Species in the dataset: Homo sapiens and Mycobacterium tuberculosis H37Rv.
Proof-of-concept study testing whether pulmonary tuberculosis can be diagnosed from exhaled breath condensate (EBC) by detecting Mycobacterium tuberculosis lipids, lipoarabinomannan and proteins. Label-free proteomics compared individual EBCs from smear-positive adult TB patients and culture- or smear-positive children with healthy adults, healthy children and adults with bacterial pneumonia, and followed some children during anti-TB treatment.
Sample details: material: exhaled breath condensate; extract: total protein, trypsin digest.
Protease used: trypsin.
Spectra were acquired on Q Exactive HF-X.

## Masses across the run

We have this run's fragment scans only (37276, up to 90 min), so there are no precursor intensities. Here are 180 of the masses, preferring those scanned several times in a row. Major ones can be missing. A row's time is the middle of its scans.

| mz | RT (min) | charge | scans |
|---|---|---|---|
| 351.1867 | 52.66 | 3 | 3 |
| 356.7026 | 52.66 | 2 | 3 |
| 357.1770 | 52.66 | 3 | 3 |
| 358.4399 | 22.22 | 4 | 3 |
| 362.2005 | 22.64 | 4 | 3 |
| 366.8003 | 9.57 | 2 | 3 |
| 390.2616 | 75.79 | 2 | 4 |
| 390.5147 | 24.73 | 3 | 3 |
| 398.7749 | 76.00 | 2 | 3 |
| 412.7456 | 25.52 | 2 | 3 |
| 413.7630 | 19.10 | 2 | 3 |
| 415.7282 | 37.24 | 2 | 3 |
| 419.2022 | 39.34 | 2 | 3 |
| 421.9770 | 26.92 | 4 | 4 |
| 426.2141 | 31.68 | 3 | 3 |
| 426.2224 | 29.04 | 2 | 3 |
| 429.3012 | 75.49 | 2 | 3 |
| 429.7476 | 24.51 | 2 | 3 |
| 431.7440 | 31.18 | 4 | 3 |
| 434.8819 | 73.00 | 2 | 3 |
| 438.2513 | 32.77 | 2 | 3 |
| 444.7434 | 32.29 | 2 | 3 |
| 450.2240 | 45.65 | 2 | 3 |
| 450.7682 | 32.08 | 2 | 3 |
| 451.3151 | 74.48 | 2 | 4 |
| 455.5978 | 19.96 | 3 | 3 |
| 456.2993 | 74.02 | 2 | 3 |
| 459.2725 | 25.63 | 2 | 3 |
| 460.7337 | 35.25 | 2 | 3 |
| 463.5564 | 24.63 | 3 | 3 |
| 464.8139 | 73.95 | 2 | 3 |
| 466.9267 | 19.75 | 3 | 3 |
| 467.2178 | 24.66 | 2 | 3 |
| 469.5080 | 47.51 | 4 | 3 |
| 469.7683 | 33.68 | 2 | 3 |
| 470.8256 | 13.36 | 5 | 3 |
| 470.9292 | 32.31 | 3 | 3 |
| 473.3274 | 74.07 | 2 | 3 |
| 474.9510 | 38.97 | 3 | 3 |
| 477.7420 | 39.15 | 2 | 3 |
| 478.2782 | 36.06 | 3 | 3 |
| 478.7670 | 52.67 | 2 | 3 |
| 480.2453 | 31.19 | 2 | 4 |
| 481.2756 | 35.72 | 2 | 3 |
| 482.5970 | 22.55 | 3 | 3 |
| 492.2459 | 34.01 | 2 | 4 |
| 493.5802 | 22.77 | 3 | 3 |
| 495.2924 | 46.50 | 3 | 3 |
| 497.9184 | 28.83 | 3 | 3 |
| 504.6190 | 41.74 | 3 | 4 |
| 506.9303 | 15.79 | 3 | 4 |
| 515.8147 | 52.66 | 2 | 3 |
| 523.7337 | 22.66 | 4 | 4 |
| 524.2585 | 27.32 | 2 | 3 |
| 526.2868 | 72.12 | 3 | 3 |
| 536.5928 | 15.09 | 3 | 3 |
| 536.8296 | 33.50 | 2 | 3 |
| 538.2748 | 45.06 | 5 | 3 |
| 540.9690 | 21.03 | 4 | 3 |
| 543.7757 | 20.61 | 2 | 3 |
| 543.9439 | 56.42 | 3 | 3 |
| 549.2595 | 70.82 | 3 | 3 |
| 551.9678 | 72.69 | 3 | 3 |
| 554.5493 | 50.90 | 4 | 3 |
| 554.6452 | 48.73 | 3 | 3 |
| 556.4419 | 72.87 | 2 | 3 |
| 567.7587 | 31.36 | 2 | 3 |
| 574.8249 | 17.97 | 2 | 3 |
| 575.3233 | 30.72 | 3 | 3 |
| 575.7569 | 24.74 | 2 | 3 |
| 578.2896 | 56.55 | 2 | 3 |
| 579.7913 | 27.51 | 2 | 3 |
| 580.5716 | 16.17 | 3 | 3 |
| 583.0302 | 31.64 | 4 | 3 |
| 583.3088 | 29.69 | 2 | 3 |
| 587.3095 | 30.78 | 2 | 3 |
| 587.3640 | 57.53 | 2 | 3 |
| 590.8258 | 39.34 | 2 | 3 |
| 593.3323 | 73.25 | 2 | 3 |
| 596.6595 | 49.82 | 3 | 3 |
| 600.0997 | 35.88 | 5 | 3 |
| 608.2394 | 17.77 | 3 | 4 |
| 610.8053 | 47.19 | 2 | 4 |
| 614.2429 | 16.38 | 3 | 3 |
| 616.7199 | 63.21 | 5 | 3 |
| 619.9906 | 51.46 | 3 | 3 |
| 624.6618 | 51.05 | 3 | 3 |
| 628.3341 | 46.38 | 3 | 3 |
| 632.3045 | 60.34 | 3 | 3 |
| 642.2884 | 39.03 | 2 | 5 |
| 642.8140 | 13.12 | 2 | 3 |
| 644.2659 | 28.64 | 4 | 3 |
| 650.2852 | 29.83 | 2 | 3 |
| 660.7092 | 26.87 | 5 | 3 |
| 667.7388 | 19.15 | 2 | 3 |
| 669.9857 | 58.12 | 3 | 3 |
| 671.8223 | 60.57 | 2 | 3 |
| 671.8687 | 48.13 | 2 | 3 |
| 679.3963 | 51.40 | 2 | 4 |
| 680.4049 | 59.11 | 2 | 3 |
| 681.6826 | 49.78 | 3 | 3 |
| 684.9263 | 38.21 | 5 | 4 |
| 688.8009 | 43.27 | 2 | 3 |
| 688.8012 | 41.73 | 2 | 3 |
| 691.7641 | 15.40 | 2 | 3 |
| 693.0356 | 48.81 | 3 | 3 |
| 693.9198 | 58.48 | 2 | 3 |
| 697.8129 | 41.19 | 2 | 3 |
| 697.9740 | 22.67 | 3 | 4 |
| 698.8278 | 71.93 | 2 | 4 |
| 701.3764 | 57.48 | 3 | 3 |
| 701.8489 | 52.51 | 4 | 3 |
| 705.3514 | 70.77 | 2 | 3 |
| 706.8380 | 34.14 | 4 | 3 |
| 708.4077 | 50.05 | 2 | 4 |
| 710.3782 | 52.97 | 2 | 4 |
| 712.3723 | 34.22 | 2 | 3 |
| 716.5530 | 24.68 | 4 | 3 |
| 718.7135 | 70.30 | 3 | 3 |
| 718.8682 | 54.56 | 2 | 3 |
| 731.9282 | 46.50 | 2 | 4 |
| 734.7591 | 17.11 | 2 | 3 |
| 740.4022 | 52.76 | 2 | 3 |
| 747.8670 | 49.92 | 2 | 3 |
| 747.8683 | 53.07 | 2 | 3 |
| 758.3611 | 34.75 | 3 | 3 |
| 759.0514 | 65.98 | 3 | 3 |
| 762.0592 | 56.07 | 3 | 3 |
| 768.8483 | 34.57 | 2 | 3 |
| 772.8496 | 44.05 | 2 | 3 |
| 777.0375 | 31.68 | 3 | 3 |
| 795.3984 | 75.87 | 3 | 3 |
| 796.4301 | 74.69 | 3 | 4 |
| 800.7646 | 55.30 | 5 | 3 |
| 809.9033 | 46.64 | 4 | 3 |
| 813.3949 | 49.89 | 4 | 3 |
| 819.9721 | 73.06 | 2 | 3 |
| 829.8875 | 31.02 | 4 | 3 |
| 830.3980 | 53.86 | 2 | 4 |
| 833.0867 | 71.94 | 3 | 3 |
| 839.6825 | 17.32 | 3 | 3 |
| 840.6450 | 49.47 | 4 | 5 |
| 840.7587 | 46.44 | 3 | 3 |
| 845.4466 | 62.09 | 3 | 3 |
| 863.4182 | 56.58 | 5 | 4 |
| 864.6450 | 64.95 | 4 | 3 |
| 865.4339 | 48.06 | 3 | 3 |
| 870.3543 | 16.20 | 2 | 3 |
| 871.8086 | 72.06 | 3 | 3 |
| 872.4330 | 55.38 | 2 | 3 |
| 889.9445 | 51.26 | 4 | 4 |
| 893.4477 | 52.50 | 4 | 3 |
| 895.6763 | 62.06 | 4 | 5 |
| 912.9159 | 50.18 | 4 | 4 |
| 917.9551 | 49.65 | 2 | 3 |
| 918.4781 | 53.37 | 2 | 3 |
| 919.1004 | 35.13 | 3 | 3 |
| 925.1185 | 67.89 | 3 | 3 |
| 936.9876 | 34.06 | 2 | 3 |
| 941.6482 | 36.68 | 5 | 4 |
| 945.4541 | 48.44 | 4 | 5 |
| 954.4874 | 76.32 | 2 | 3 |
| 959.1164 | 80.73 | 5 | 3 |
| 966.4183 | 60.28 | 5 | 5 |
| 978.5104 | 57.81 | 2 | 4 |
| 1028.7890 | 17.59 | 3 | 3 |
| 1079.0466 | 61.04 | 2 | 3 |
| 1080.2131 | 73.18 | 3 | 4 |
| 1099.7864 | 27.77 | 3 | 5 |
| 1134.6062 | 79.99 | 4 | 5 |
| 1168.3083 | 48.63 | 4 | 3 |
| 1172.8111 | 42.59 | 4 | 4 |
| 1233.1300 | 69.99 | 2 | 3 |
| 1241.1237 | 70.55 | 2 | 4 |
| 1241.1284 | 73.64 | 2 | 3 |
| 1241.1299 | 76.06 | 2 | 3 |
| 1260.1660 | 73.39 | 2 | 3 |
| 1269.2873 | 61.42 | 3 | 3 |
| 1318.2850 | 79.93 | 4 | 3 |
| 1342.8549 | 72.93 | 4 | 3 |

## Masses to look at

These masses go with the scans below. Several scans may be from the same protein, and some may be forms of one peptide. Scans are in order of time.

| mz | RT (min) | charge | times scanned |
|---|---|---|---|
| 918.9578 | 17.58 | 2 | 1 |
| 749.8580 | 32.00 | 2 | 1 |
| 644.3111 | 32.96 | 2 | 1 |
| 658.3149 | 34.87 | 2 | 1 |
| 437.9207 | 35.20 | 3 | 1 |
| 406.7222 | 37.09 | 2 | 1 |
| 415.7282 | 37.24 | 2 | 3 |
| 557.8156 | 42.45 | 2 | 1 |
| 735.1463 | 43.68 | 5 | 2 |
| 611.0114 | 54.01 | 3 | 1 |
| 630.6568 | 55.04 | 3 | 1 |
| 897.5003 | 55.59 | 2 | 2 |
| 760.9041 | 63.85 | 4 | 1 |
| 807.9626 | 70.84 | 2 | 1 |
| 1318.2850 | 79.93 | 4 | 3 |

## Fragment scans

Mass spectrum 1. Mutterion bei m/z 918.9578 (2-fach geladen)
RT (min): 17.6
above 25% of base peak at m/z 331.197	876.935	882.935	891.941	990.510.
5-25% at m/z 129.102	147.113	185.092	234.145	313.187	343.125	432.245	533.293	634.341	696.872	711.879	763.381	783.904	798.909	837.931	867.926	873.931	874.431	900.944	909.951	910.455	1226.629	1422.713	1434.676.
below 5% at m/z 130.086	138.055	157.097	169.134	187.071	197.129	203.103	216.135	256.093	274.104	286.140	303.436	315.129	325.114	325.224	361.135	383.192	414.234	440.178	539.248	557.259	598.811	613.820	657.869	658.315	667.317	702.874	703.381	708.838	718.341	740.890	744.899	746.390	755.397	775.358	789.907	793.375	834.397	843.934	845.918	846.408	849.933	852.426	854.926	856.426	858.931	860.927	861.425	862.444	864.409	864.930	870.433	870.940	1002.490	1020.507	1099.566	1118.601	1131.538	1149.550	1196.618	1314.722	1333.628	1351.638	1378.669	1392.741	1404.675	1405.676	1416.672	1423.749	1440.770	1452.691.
Suggested sequence: ADSSPVK(+162.05)AGVETTTPSK
How sure: 0.90
From: Immunoglobulin lambda constant 2 (IGLC2, P0DOY2) (or a close relative)
Annotation: y1 = 147.11, y2 = 234.15, y3 = 331.20, y4 = 432.25, y5 = 533.29, y6 = 634.34, y7 = 763.38, y8 = 862.44, y10 = 990.51, b2 = 187.07, b3 = 274.10, b4 = 361.14, b6 = 557.26, b13 = 1405.68, y1-H2O = 129.10, y1-NH3 = 130.09, y2-H2O = 216.14, y3-H2O = 313.19, y4-H2O = 414.23, y16-H2O++ = 874.43, b3-H2O = 256.09, b4-H2O = 343.13, b5-H2O = 440.18, b6-H2O = 539.25, b15-H2O++ = 793.38, p-H2O++ = 909.95, p-NH3++ = 910.46, internal GVE = 286.14

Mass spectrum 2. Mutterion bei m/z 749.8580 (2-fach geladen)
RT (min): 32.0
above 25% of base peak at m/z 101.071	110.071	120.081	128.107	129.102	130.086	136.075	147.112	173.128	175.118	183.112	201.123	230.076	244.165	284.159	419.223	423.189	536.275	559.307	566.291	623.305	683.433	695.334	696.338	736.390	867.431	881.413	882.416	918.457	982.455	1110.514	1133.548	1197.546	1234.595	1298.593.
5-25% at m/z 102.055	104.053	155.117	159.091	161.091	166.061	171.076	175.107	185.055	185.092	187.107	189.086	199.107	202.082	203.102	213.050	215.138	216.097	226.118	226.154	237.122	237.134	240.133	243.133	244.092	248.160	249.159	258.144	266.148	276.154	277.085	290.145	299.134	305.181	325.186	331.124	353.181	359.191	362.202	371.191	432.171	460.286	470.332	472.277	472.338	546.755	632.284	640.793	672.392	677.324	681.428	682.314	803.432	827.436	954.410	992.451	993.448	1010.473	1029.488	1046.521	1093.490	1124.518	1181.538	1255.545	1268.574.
Suggested sequence: VTTSQDMLSIM(+15.99)EK
How sure: 0.99
From: Plasma protease C1 inhibitor (SERPING1, P05155)
Annotation: y1 = 147.11, y2 = 276.15, y3 = 423.19, y4 = 536.28, y5 = 623.31, y6 = 736.39, y7 = 867.43, y8 = 982.46, y9 = 1110.51, y10 = 1197.55, y11 = 1298.59, b2 = 201.12, b6 = 632.28, y1-H2O = 129.10, y1-NH3 = 130.09, y2-H2O = 258.14, y3-CH4SO = 359.19, y4-CH4SO = 472.28, y5-CH4SO = 559.31, y6-CH4SO = 672.39, y7-CH4SO = 803.43, y8-CH4SO = 918.46, y9-CH4SO = 1046.52, y9-NH3 = 1093.49, y9-H2O++ = 546.76, y10-CH4SO = 1133.55, y11-CH4SO = 1234.60, y11-H2O++ = 640.79, b2-H2O = 183.11, b3-H2O = 284.16, b4-H2O = 371.19, a2 = 173.13, internal SQD = 331.12, internal TSQD = 432.17, imm. Q = 101.07, imm. E = 102.06, imm. M = 104.05

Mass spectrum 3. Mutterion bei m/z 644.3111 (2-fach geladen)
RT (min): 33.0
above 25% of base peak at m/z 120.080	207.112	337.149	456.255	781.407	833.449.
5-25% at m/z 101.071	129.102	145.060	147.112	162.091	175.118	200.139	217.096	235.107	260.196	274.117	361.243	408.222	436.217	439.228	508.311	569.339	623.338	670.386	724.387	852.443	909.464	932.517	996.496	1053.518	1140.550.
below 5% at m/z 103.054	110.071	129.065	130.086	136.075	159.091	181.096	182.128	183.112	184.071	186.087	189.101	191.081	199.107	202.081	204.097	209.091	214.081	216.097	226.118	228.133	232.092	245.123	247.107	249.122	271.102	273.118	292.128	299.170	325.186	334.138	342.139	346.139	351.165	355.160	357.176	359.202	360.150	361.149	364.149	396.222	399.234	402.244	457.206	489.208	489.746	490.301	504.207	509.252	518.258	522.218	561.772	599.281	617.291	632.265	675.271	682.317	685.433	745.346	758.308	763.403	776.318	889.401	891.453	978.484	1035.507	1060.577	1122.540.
Suggested sequence: FSGSGAGTDFTLK
How sure: 0.99
From: Probable non-functional immunoglobulin kappa variable 2D-24 (IGKV2D-24, A0A075B6R9) (or a close relative)
Annotation: y1 = 147.11, y2 = 260.20, y3 = 361.24, y4 = 508.31, y5 = 623.34, y6 = 724.39, y7 = 781.41, y8 = 852.44, y9 = 909.46, y10 = 996.50, y11 = 1053.52, y12 = 1140.55, b2 = 235.11, b3 = 292.13, y1-H2O = 129.10, y1-NH3 = 130.09, y4-H2O = 490.30, y7-H2O = 763.40, y9-H2O = 891.45, y10-H2O = 978.48, y10-H2O++ = 489.75, y11-H2O = 1035.51, y11-H2O++ = 518.26, y12-H2O = 1122.54, y12-H2O++ = 561.77, b2-H2O = 217.10, b3-H2O = 274.12, b4-H2O = 361.15, b6-H2O = 489.21, a2 = 207.11, internal GA-CO = 101.07, internal GA = 129.07, internal SG = 145.06, internal GSG-H2O = 184.07, internal GAG = 186.09, internal GSG = 202.08, internal SGS-H2O = 214.08, internal SGA = 216.10, internal SGS = 232.09, internal FT = 249.12, internal GSGA = 273.12, internal TDF-H2O = 346.14, internal TDF = 364.15, imm. F = 120.08

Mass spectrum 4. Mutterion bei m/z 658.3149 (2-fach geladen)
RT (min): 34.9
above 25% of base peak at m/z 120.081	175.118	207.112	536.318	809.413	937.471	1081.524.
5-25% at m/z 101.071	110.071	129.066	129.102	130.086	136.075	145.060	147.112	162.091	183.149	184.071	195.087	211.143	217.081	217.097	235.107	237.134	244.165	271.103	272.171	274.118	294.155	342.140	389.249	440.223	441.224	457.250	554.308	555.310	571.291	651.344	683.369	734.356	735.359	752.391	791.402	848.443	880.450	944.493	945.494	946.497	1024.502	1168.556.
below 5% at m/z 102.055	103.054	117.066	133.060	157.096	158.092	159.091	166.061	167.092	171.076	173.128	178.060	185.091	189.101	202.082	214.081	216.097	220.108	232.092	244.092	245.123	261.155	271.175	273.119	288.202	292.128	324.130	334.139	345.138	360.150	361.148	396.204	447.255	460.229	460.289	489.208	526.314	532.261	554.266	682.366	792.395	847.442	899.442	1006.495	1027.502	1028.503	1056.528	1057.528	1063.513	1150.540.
Against scan 3, this peptide measures about 28.01 Da heavier. Shared peaks include scan 3's b2, b3 and y1. Moved by the same mass: that scan's y3 to 389.25, y4 to 536.32, y5 to 651.34, y6 to 752.39, y7 to 809.41.
Suggested sequence: FSGSGAGTDFT(+27.99)LK
How sure: 0.85
From: Probable non-functional immunoglobulin kappa variable 2D-24 (IGKV2D-24, A0A075B6R9) (or a close relative)
Annotation: y1 = 147.11, y3 = 389.25, y4 = 536.32, y5 = 651.34, y6 = 752.39, y7 = 809.41, y8 = 880.45, y9 = 937.47, y10 = 1024.50, y11 = 1081.52, y12 = 1168.56, b2 = 235.11, b3 = 292.13, y1-H2O = 129.10, y1-NH3 = 130.09, y6-NH3 = 735.36, y7-H2O = 791.40, y7-NH3 = 792.40, y7-H2O++ = 396.20, y9-H2O++ = 460.23, y10-H2O = 1006.50, y11-H2O = 1063.51, y11-H2O++ = 532.26, y12-H2O = 1150.54, b2-H2O = 217.10, b3-H2O = 274.12, b4-H2O = 361.15, b6-H2O = 489.21, a2 = 207.11, internal GA-CO = 101.07, internal GA = 129.07, internal GSG = 202.08, internal GSGA = 273.12, imm. F = 120.08

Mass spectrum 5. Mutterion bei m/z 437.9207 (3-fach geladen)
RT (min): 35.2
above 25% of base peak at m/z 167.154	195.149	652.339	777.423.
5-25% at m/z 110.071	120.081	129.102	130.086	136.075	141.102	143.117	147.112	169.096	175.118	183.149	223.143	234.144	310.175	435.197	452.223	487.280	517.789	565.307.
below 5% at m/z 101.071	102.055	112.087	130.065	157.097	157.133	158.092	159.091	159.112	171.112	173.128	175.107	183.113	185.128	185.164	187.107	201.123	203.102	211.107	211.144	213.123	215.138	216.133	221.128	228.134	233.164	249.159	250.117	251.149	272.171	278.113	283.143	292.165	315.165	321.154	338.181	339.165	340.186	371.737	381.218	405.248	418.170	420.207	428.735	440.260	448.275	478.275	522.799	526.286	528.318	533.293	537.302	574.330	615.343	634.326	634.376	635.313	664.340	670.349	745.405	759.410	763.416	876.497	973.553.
Suggested sequence: GLPAPIEK(+58.01)TISK
How sure: 0.40
From: Immunoglobulin heavy constant gamma 2 (IGHG2, P01859), if the peptide is right
Annotation: y1 = 147.11, y2 = 234.14, y4 = 448.28, y5 = 634.38, y6 = 763.42, y7 = 876.50, y8 = 973.55, y8++ = 487.28, y9++ = 522.80, y10+++ = 381.22, b2 = 171.11, y1-H2O = 129.10, y1-NH3 = 130.09, y2-H2O = 216.13, y6-H2O = 745.41, y8-H2O++ = 478.28, a2 = 143.12, imm. E = 102.06

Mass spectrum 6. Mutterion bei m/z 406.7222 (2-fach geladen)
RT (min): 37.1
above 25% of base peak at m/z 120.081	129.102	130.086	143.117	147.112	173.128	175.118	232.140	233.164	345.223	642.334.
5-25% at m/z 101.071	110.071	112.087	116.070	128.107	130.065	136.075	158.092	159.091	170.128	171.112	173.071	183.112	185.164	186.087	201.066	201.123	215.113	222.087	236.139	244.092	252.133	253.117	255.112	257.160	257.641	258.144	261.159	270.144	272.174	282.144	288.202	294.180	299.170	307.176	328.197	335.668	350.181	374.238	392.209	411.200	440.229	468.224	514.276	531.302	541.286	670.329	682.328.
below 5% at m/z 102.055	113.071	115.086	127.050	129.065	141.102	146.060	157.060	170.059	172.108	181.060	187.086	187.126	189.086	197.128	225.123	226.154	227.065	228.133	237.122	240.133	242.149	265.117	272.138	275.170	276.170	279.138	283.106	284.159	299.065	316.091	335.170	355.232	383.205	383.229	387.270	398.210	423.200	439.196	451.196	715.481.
Suggested sequence: GLE(-18.01)WLGR
How sure: 0.45
Also possible: GLE(-18.01)WIGR, probability 0.45
From: Immunoglobulin heavy variable 6-1 (IGHV6-1, A0A0B4J1U7) (or a close relative)
Annotation (top candidate): y1 = 175.12, y2 = 232.14, y3 = 345.22, y4 = 531.30, y5 = 642.33, b2 = 171.11, b3 = 282.14, b4 = 468.22, y1-NH3 = 158.09, y2-NH3 = 215.11, y3-NH3 = 328.20, y4-NH3 = 514.28, y4-NH3++ = 257.64, a2 = 143.12, a4 = 440.23, p-NH3++ = 398.21, internal LE(-18.01)W = 411.20, imm. R-NH3 = 112.09, imm. W = 159.09

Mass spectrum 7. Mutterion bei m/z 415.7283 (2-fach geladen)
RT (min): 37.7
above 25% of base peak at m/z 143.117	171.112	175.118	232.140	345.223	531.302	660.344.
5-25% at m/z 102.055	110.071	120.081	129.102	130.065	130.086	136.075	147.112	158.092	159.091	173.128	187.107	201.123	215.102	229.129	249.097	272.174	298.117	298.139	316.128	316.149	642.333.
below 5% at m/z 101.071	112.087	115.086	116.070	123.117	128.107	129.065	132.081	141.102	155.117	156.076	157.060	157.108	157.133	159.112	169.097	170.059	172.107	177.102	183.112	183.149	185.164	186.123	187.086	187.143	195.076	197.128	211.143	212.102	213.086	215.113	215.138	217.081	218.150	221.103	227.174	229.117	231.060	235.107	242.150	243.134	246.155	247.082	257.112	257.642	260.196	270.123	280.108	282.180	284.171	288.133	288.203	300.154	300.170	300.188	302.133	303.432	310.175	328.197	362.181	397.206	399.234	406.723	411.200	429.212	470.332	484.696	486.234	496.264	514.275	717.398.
Suggested sequence: GLEWLGR
How sure: 0.75
From: Immunoglobulin heavy variable 6-1 (IGHV6-1, A0A0B4J1U7) (or a close relative), if the peptide is right
Annotation: y1 = 175.12, y2 = 232.14, y3 = 345.22, y4 = 531.30, y5 = 660.34, b2 = 171.11, b3 = 300.15, b4 = 486.23, y1-H2O = 157.11, y1-NH3 = 158.09, y2-NH3 = 215.11, y3-NH3 = 328.20, y4-NH3 = 514.28, y4-NH3++ = 257.64, y5-H2O = 642.33, a2 = 143.12, p-H2O++ = 406.72, internal LE-CO = 215.14, internal LE = 243.13, internal WL-CO = 272.17, internal EW-CO = 288.13, internal EW-H2O = 298.12, internal WL = 300.17, internal EW = 316.13, internal LEW-H2O = 411.20, internal LEW = 429.21, imm. E = 102.06, imm. R-NH3 = 112.09, imm. W = 159.09

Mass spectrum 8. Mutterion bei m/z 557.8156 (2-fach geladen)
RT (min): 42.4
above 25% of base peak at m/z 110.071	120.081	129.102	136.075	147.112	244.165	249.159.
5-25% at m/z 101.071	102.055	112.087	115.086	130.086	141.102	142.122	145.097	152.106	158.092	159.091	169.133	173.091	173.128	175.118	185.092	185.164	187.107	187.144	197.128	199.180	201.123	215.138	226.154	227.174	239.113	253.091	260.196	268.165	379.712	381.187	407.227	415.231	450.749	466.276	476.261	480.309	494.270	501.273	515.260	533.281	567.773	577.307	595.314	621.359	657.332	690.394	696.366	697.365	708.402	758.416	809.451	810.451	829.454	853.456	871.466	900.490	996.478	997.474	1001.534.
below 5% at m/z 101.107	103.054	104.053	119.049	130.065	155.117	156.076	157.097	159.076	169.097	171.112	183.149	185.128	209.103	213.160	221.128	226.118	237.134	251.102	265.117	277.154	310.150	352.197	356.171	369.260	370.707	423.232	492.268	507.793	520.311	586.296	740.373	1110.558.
Suggested sequence: LTAAHTLYPK
How sure: 0.90
Also possible: LTAAHTIYPK, probability 0.05
From: Complement C1r subcomponent (C1R, P00736) (or a close relative)
Annotation (top candidate): y1 = 147.11, y2 = 244.17, y3 = 407.23, y4 = 520.31, y5 = 621.36, y6 = 758.42, y6++ = 379.71, y7 = 829.45, y7++ = 415.23, y8 = 900.49, y8++ = 450.75, y9 = 1001.53, y9++ = 501.27, b2 = 215.14, b5 = 494.27, b6 = 595.31, b7 = 708.40, b8 = 871.47, y1-H2O = 129.10, y1-NH3 = 130.09, y2-H2O = 226.15, y6-H2O++ = 370.71, y9-H2O++ = 492.27, b2-H2O = 197.13, b3-H2O = 268.17, b5-H2O = 476.26, b6-H2O = 577.31, b7-H2O = 690.39, b8-H2O = 853.46, a2 = 187.14, a5 = 466.28, internal TA-CO = 145.10, internal TA = 173.09, internal AH = 209.10, internal HT = 239.11, internal LY-CO = 249.16, internal LY = 277.15, internal AHT = 310.15, internal HTL = 352.20, internal TAAH = 381.19, internal AHTL = 423.23, internal HTLY = 515.26, imm. K = 101.11, imm. H = 110.07, imm. Y = 136.08

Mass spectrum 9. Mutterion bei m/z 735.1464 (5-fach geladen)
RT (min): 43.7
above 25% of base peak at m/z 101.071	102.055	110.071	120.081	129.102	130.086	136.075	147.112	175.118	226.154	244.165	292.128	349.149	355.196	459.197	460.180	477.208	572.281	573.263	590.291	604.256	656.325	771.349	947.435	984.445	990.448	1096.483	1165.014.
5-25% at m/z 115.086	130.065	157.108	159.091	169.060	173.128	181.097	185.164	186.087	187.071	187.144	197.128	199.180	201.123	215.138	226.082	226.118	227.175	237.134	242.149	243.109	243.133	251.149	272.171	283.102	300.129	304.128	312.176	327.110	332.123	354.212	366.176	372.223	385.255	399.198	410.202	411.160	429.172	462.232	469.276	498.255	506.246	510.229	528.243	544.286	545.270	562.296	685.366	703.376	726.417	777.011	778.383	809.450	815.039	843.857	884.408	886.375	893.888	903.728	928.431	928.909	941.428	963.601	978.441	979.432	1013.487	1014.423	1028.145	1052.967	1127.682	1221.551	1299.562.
Suggested sequence: QGYQLIEGNQVLHSFTAVC(+57.02)QDDGTWH(+57.02)RAMPR
How sure: 0.60
Also possible: QGYQLIEGNQVLHSFTAVC(+57.02)QD(+57.02)DGTWHRAMPR, probability 0.05; QGYQLIEGNQVLHSFTAVC(+57.02)QDD(+57.02)GTWHRAMPR, probability 0.05
From: Complement C1r subcomponent (C1R, P00736), if the peptide is right
Annotation (top candidate): y1 = 175.12, y2 = 272.17, y13++ = 843.86, y15++ = 928.91, y16++ = 979.43, y17++ = 1052.97, y18++ = 1096.48, y19++ = 1165.01, y19+++ = 777.01, y20++ = 1221.55, y23+++ = 928.43, y24+++ = 947.44, y25+++ = 990.45, y26+++ = 1028.15, b2 = 186.09, b3 = 349.15, b4 = 477.21, b5 = 590.29, b6 = 703.38, y1-H2O = 157.11, b2-NH3 = 169.06, b3-NH3 = 332.12, b4-H2O = 459.20, b4-NH3 = 460.18, b5-H2O = 572.28, b5-NH3 = 573.26, b6-H2O = 685.37, a1 = 101.07, a5 = 562.30, internal EG = 187.07, internal LI-CO = 199.18, internal IE-CO = 215.14, internal LI = 227.18, internal QL = 242.15, internal NQ = 243.11, internal IE = 243.13, internal LH = 251.15, internal YQ = 292.13, internal GNQ = 300.13, internal GNQV = 399.20, internal EGNQ = 429.17, internal GYQL = 462.23, imm. E = 102.06, imm. H = 110.07, imm. F = 120.08, imm. Y = 136.08, imm. W = 159.09

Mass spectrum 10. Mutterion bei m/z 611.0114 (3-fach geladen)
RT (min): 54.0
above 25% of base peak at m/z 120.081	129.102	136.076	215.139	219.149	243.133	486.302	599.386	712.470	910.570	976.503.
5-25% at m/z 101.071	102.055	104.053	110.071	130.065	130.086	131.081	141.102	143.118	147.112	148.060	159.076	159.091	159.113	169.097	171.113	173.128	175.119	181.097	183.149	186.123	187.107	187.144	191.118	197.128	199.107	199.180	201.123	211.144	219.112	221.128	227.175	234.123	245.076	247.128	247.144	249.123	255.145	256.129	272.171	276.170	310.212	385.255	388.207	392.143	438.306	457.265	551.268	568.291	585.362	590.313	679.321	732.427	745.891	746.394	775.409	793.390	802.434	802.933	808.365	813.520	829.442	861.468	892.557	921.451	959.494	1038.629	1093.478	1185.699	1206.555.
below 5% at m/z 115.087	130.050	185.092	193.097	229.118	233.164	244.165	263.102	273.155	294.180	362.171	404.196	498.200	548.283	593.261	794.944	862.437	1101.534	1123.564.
Suggested sequence: LEMSK(+57.02)FQPTLLTLPR
How sure: 0.70
From: Plasma protease C1 inhibitor (SERPING1, P05155), if the peptide is right
Annotation: y1 = 175.12, y2 = 272.17, y3 = 385.26, y4 = 486.30, y5 = 599.39, y6 = 712.47, y7 = 813.52, y8 = 910.57, y9 = 1038.63, y10 = 1185.70, y13++ = 794.94, b2 = 243.13, b6 = 793.39, b7 = 921.45, y2-NH3 = 255.15, y8-H2O = 892.56, b9-H2O = 1101.53, b9-H2O++ = 551.27, a2 = 215.14, internal PT-CO = 171.11, internal PT-H2O = 181.10, internal LP-CO = 183.15, internal PT = 199.11, internal LL-CO = 199.18, internal LP = 211.14, internal LL = 227.18, internal SK(+57.02) = 273.16, internal MSK(+57.02) = 404.20, internal SK(+57.02)FQ = 548.28, imm. Q = 101.07, imm. E = 102.06, imm. M = 104.05, imm. F = 120.08

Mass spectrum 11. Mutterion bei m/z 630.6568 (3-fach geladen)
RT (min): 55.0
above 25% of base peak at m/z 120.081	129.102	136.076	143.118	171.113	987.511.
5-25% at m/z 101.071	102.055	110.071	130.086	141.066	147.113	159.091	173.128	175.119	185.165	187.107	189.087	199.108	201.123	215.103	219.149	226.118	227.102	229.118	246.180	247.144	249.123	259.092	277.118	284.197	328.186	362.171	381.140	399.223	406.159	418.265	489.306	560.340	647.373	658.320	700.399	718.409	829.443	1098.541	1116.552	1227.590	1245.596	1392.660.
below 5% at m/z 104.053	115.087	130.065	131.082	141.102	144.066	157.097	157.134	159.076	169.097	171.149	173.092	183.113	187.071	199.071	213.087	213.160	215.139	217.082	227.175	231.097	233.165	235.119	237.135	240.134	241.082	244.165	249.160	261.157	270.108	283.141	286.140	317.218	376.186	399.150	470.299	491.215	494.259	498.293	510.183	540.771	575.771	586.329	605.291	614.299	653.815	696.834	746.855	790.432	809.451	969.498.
Suggested sequence: AVLDVFEEGTE(-18.01)ASAATAVK
How sure: 0.55
Also possible: AVLDVFEEGT(-18.01)EASAATAVK, probability 0.35
From: Alpha-1-antichymotrypsin (SERPINA3, P01011)
Annotation (top candidate): y1 = 147.11, y2 = 246.18, y3 = 317.22, y4 = 418.27, y5 = 489.31, y6 = 560.34, y7 = 647.37, y8 = 718.41, y9 = 829.44, y11 = 987.51, y11++ = 494.26, y12 = 1116.55, y13 = 1245.60, y14 = 1392.66, y14++ = 696.83, b2 = 171.11, b3 = 284.20, b4 = 399.22, b5 = 498.29, y1-H2O = 129.10, y1-NH3 = 130.09, y4-NH3++ = 201.12, y8-H2O = 700.40, y11-H2O = 969.50, y12-H2O = 1098.54, y13-H2O = 1227.59, y13-H2O++ = 614.30, a2 = 143.12, a5 = 470.30, internal GT-CO = 131.08, internal GT-H2O = 141.07, internal GT = 159.08, internal AT = 173.09, internal VL-CO = 185.17, internal EG = 187.07, internal DV-CO = 187.11, internal TE(-18.01) = 213.09, internal VL = 213.16, internal DV = 215.10, internal VF-CO = 219.15, internal LD = 229.12, internal EE-CO = 231.10, internal EE-H2O = 241.08, internal VF = 247.14, internal FE-CO = 249.12, internal EE = 259.09, internal GTE(-18.01) = 270.11, internal FE = 277.12, internal VLD = 328.19, internal DVF = 362.17, internal VFE = 376.19, internal EGTE(-18.01) = 399.15, internal FEE = 406.16, internal DVFE = 491.22, imm. E = 102.06, imm. F = 120.08

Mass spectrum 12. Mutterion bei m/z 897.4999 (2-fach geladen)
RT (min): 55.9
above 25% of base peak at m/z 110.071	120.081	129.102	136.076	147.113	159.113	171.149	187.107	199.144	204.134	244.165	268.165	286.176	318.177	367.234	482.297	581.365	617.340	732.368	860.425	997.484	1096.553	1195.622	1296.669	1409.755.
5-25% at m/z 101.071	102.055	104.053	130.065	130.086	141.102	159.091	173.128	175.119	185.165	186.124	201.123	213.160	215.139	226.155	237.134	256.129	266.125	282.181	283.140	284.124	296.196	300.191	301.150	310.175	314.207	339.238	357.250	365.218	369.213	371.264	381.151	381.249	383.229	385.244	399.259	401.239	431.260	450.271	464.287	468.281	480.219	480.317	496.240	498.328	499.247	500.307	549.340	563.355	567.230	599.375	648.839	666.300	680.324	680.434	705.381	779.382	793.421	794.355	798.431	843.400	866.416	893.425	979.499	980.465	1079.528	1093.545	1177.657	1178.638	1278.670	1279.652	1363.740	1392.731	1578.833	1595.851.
Suggested sequence: VVSVLTVVHQDWLNGK
How sure: 0.99
From: Immunoglobulin heavy constant gamma 2 (IGHG2, P01859)
Annotation: y1 = 147.11, y2 = 204.13, y3 = 318.18, y4 = 431.26, y5 = 617.34, y6 = 732.37, y7 = 860.43, y8 = 997.48, y8++ = 499.25, y9 = 1096.55, y10 = 1195.62, y11 = 1296.67, y11++ = 648.84, y12 = 1409.76, y12++ = 705.38, y14 = 1595.85, y14++ = 798.43, b2 = 199.14, b3 = 286.18, b4 = 385.24, b5 = 498.33, b6 = 599.38, b11 = 1177.66, b12 = 1363.74, y1-H2O = 129.10, y1-NH3 = 130.09, y2-H2O = 186.12, y2-NH3 = 187.11, y3-NH3 = 301.15, y7-NH3 = 843.40, y8-NH3 = 980.47, y9-NH3 = 1079.53, y11-H2O = 1278.67, y11-NH3 = 1279.65, y12-NH3 = 1392.73, y14-NH3 = 1578.83, b3-H2O = 268.17, b4-H2O = 367.23, b5-H2O = 480.32, b6-H2O = 581.37, b7-H2O = 680.43, a2 = 171.15, a4 = 357.25, internal TV-CO = 173.13, internal VL-CO = 185.17, internal TV = 201.12, internal VL = 213.16, internal LT = 215.14, internal VH = 237.13, internal HQ = 266.13, internal SVL-H2O = 282.18, internal VLT-H2O = 296.20, internal SVL = 300.19, internal VLT = 314.21, internal HQD = 381.15, internal VSVL = 399.26, internal SVLT = 401.24, internal VHQD = 480.22, internal HQDW = 567.23, imm. Q = 101.07, imm. H = 110.07, imm. W = 159.09

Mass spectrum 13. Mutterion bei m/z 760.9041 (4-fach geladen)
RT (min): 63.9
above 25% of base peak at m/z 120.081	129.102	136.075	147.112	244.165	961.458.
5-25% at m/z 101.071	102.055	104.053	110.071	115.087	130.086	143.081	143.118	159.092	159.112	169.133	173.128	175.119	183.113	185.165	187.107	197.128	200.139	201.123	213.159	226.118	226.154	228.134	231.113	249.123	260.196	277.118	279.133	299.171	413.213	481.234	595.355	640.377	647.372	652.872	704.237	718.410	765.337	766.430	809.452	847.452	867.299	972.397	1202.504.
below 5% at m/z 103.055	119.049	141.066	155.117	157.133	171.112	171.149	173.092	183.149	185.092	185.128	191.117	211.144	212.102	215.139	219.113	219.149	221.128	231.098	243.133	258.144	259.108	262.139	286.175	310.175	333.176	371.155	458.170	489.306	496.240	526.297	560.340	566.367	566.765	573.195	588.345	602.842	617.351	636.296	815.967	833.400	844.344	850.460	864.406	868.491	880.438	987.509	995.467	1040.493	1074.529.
Suggested sequence: unknown

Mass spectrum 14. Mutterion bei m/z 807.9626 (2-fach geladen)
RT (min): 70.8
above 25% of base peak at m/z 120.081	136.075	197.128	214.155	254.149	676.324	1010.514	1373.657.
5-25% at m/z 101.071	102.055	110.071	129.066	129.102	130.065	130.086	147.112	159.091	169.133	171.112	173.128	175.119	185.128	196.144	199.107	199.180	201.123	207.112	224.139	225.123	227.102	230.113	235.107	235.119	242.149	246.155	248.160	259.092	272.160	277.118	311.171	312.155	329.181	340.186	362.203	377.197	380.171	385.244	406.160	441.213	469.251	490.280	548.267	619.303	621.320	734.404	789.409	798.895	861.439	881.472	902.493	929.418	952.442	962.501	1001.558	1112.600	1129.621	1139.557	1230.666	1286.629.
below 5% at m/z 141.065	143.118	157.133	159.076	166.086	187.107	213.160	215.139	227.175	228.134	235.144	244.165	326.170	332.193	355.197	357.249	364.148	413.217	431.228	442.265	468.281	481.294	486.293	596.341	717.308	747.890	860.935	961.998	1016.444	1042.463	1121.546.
Suggested sequence: ASLLTQVLLGAGENTK
How sure: 0.90
From: Plasma protease C1 inhibitor (SERPING1, P05155)
Annotation: y1 = 147.11, y2 = 248.16, y3 = 362.20, y5 = 548.27, y6 = 619.30, y7 = 676.32, y8 = 789.41, y9 = 902.49, y10 = 1001.56, y11 = 1129.62, y12 = 1230.67, b2 = 159.08, b3 = 272.16, b4 = 385.24, b5 = 486.29, y1-H2O = 129.10, y1-NH3 = 130.09, y11-NH3 = 1112.60, b2-H2O = 141.07, b3-H2O = 254.15, b5-H2O = 468.28, b6-H2O = 596.34, a3 = 244.17, a4 = 357.25, internal LGA = 242.15, internal TQV-H2O = 311.17, internal TQV = 329.18, internal LTQV = 442.27, imm. Q = 101.07, imm. E = 102.06

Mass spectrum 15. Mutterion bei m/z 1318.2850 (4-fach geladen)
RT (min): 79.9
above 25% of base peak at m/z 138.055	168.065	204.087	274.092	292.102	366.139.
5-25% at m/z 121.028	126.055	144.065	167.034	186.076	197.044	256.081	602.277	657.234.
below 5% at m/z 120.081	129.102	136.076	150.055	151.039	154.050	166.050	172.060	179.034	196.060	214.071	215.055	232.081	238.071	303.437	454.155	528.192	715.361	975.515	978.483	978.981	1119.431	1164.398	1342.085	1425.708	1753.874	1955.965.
Suggested sequence: no reliable match

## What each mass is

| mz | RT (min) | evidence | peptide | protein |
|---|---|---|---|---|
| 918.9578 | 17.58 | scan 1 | ADSSPVK(+162.05)AGVETTTPSK | IGLC2 (or a close relative) |
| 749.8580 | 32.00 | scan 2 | VTTSQDMLSIM(+15.99)EK | SERPING1 |
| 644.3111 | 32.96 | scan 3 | FSGSGAGTDFTLK | IGKV2D-24 (or a close relative) |
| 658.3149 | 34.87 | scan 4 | FSGSGAGTDFT(+27.99)LK | IGKV2D-24 (or a close relative) |
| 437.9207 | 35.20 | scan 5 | GLPAPIEK(+58.01)TISK (only a guess) | IGHG2, if the peptide is right |
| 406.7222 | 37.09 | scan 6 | GLE(-18.01)WLGR (I or L uncertain) | IGHV6-1 (or a close relative) |
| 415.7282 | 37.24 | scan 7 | GLEWLGR (uncertain) | IGHV6-1 (or a close relative), if the peptide is right |
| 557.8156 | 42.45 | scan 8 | LTAAHTLYPK | C1R (or a close relative) |
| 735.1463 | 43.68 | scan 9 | QGYQLIEGNQVLHSFTAVC(+57.02)QDDGTWH(+57.02)RAMPR (uncertain) | C1R, if the peptide is right |
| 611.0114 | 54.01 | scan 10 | LEMSK(+57.02)FQPTLLTLPR (uncertain) | SERPING1, if the peptide is right |
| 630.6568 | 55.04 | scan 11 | AVLDVFEEGTE(-18.01)ASAATAVK (site uncertain) | SERPINA3 |
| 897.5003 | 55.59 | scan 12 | VVSVLTVVHQDWLNGK | IGHG2 |
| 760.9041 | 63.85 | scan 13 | unknown | - |
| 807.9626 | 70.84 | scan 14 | ASLLTQVLLGAGENTK | SERPING1 |
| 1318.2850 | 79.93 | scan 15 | unknown | - |

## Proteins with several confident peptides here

- Scans 2 and 14: 2 peptides of Plasma protease C1 inhibitor (SERPING1, P05155). These scans cover residues 175-190 and 403-415 of its 500 residues. Scan 10 may belong here too.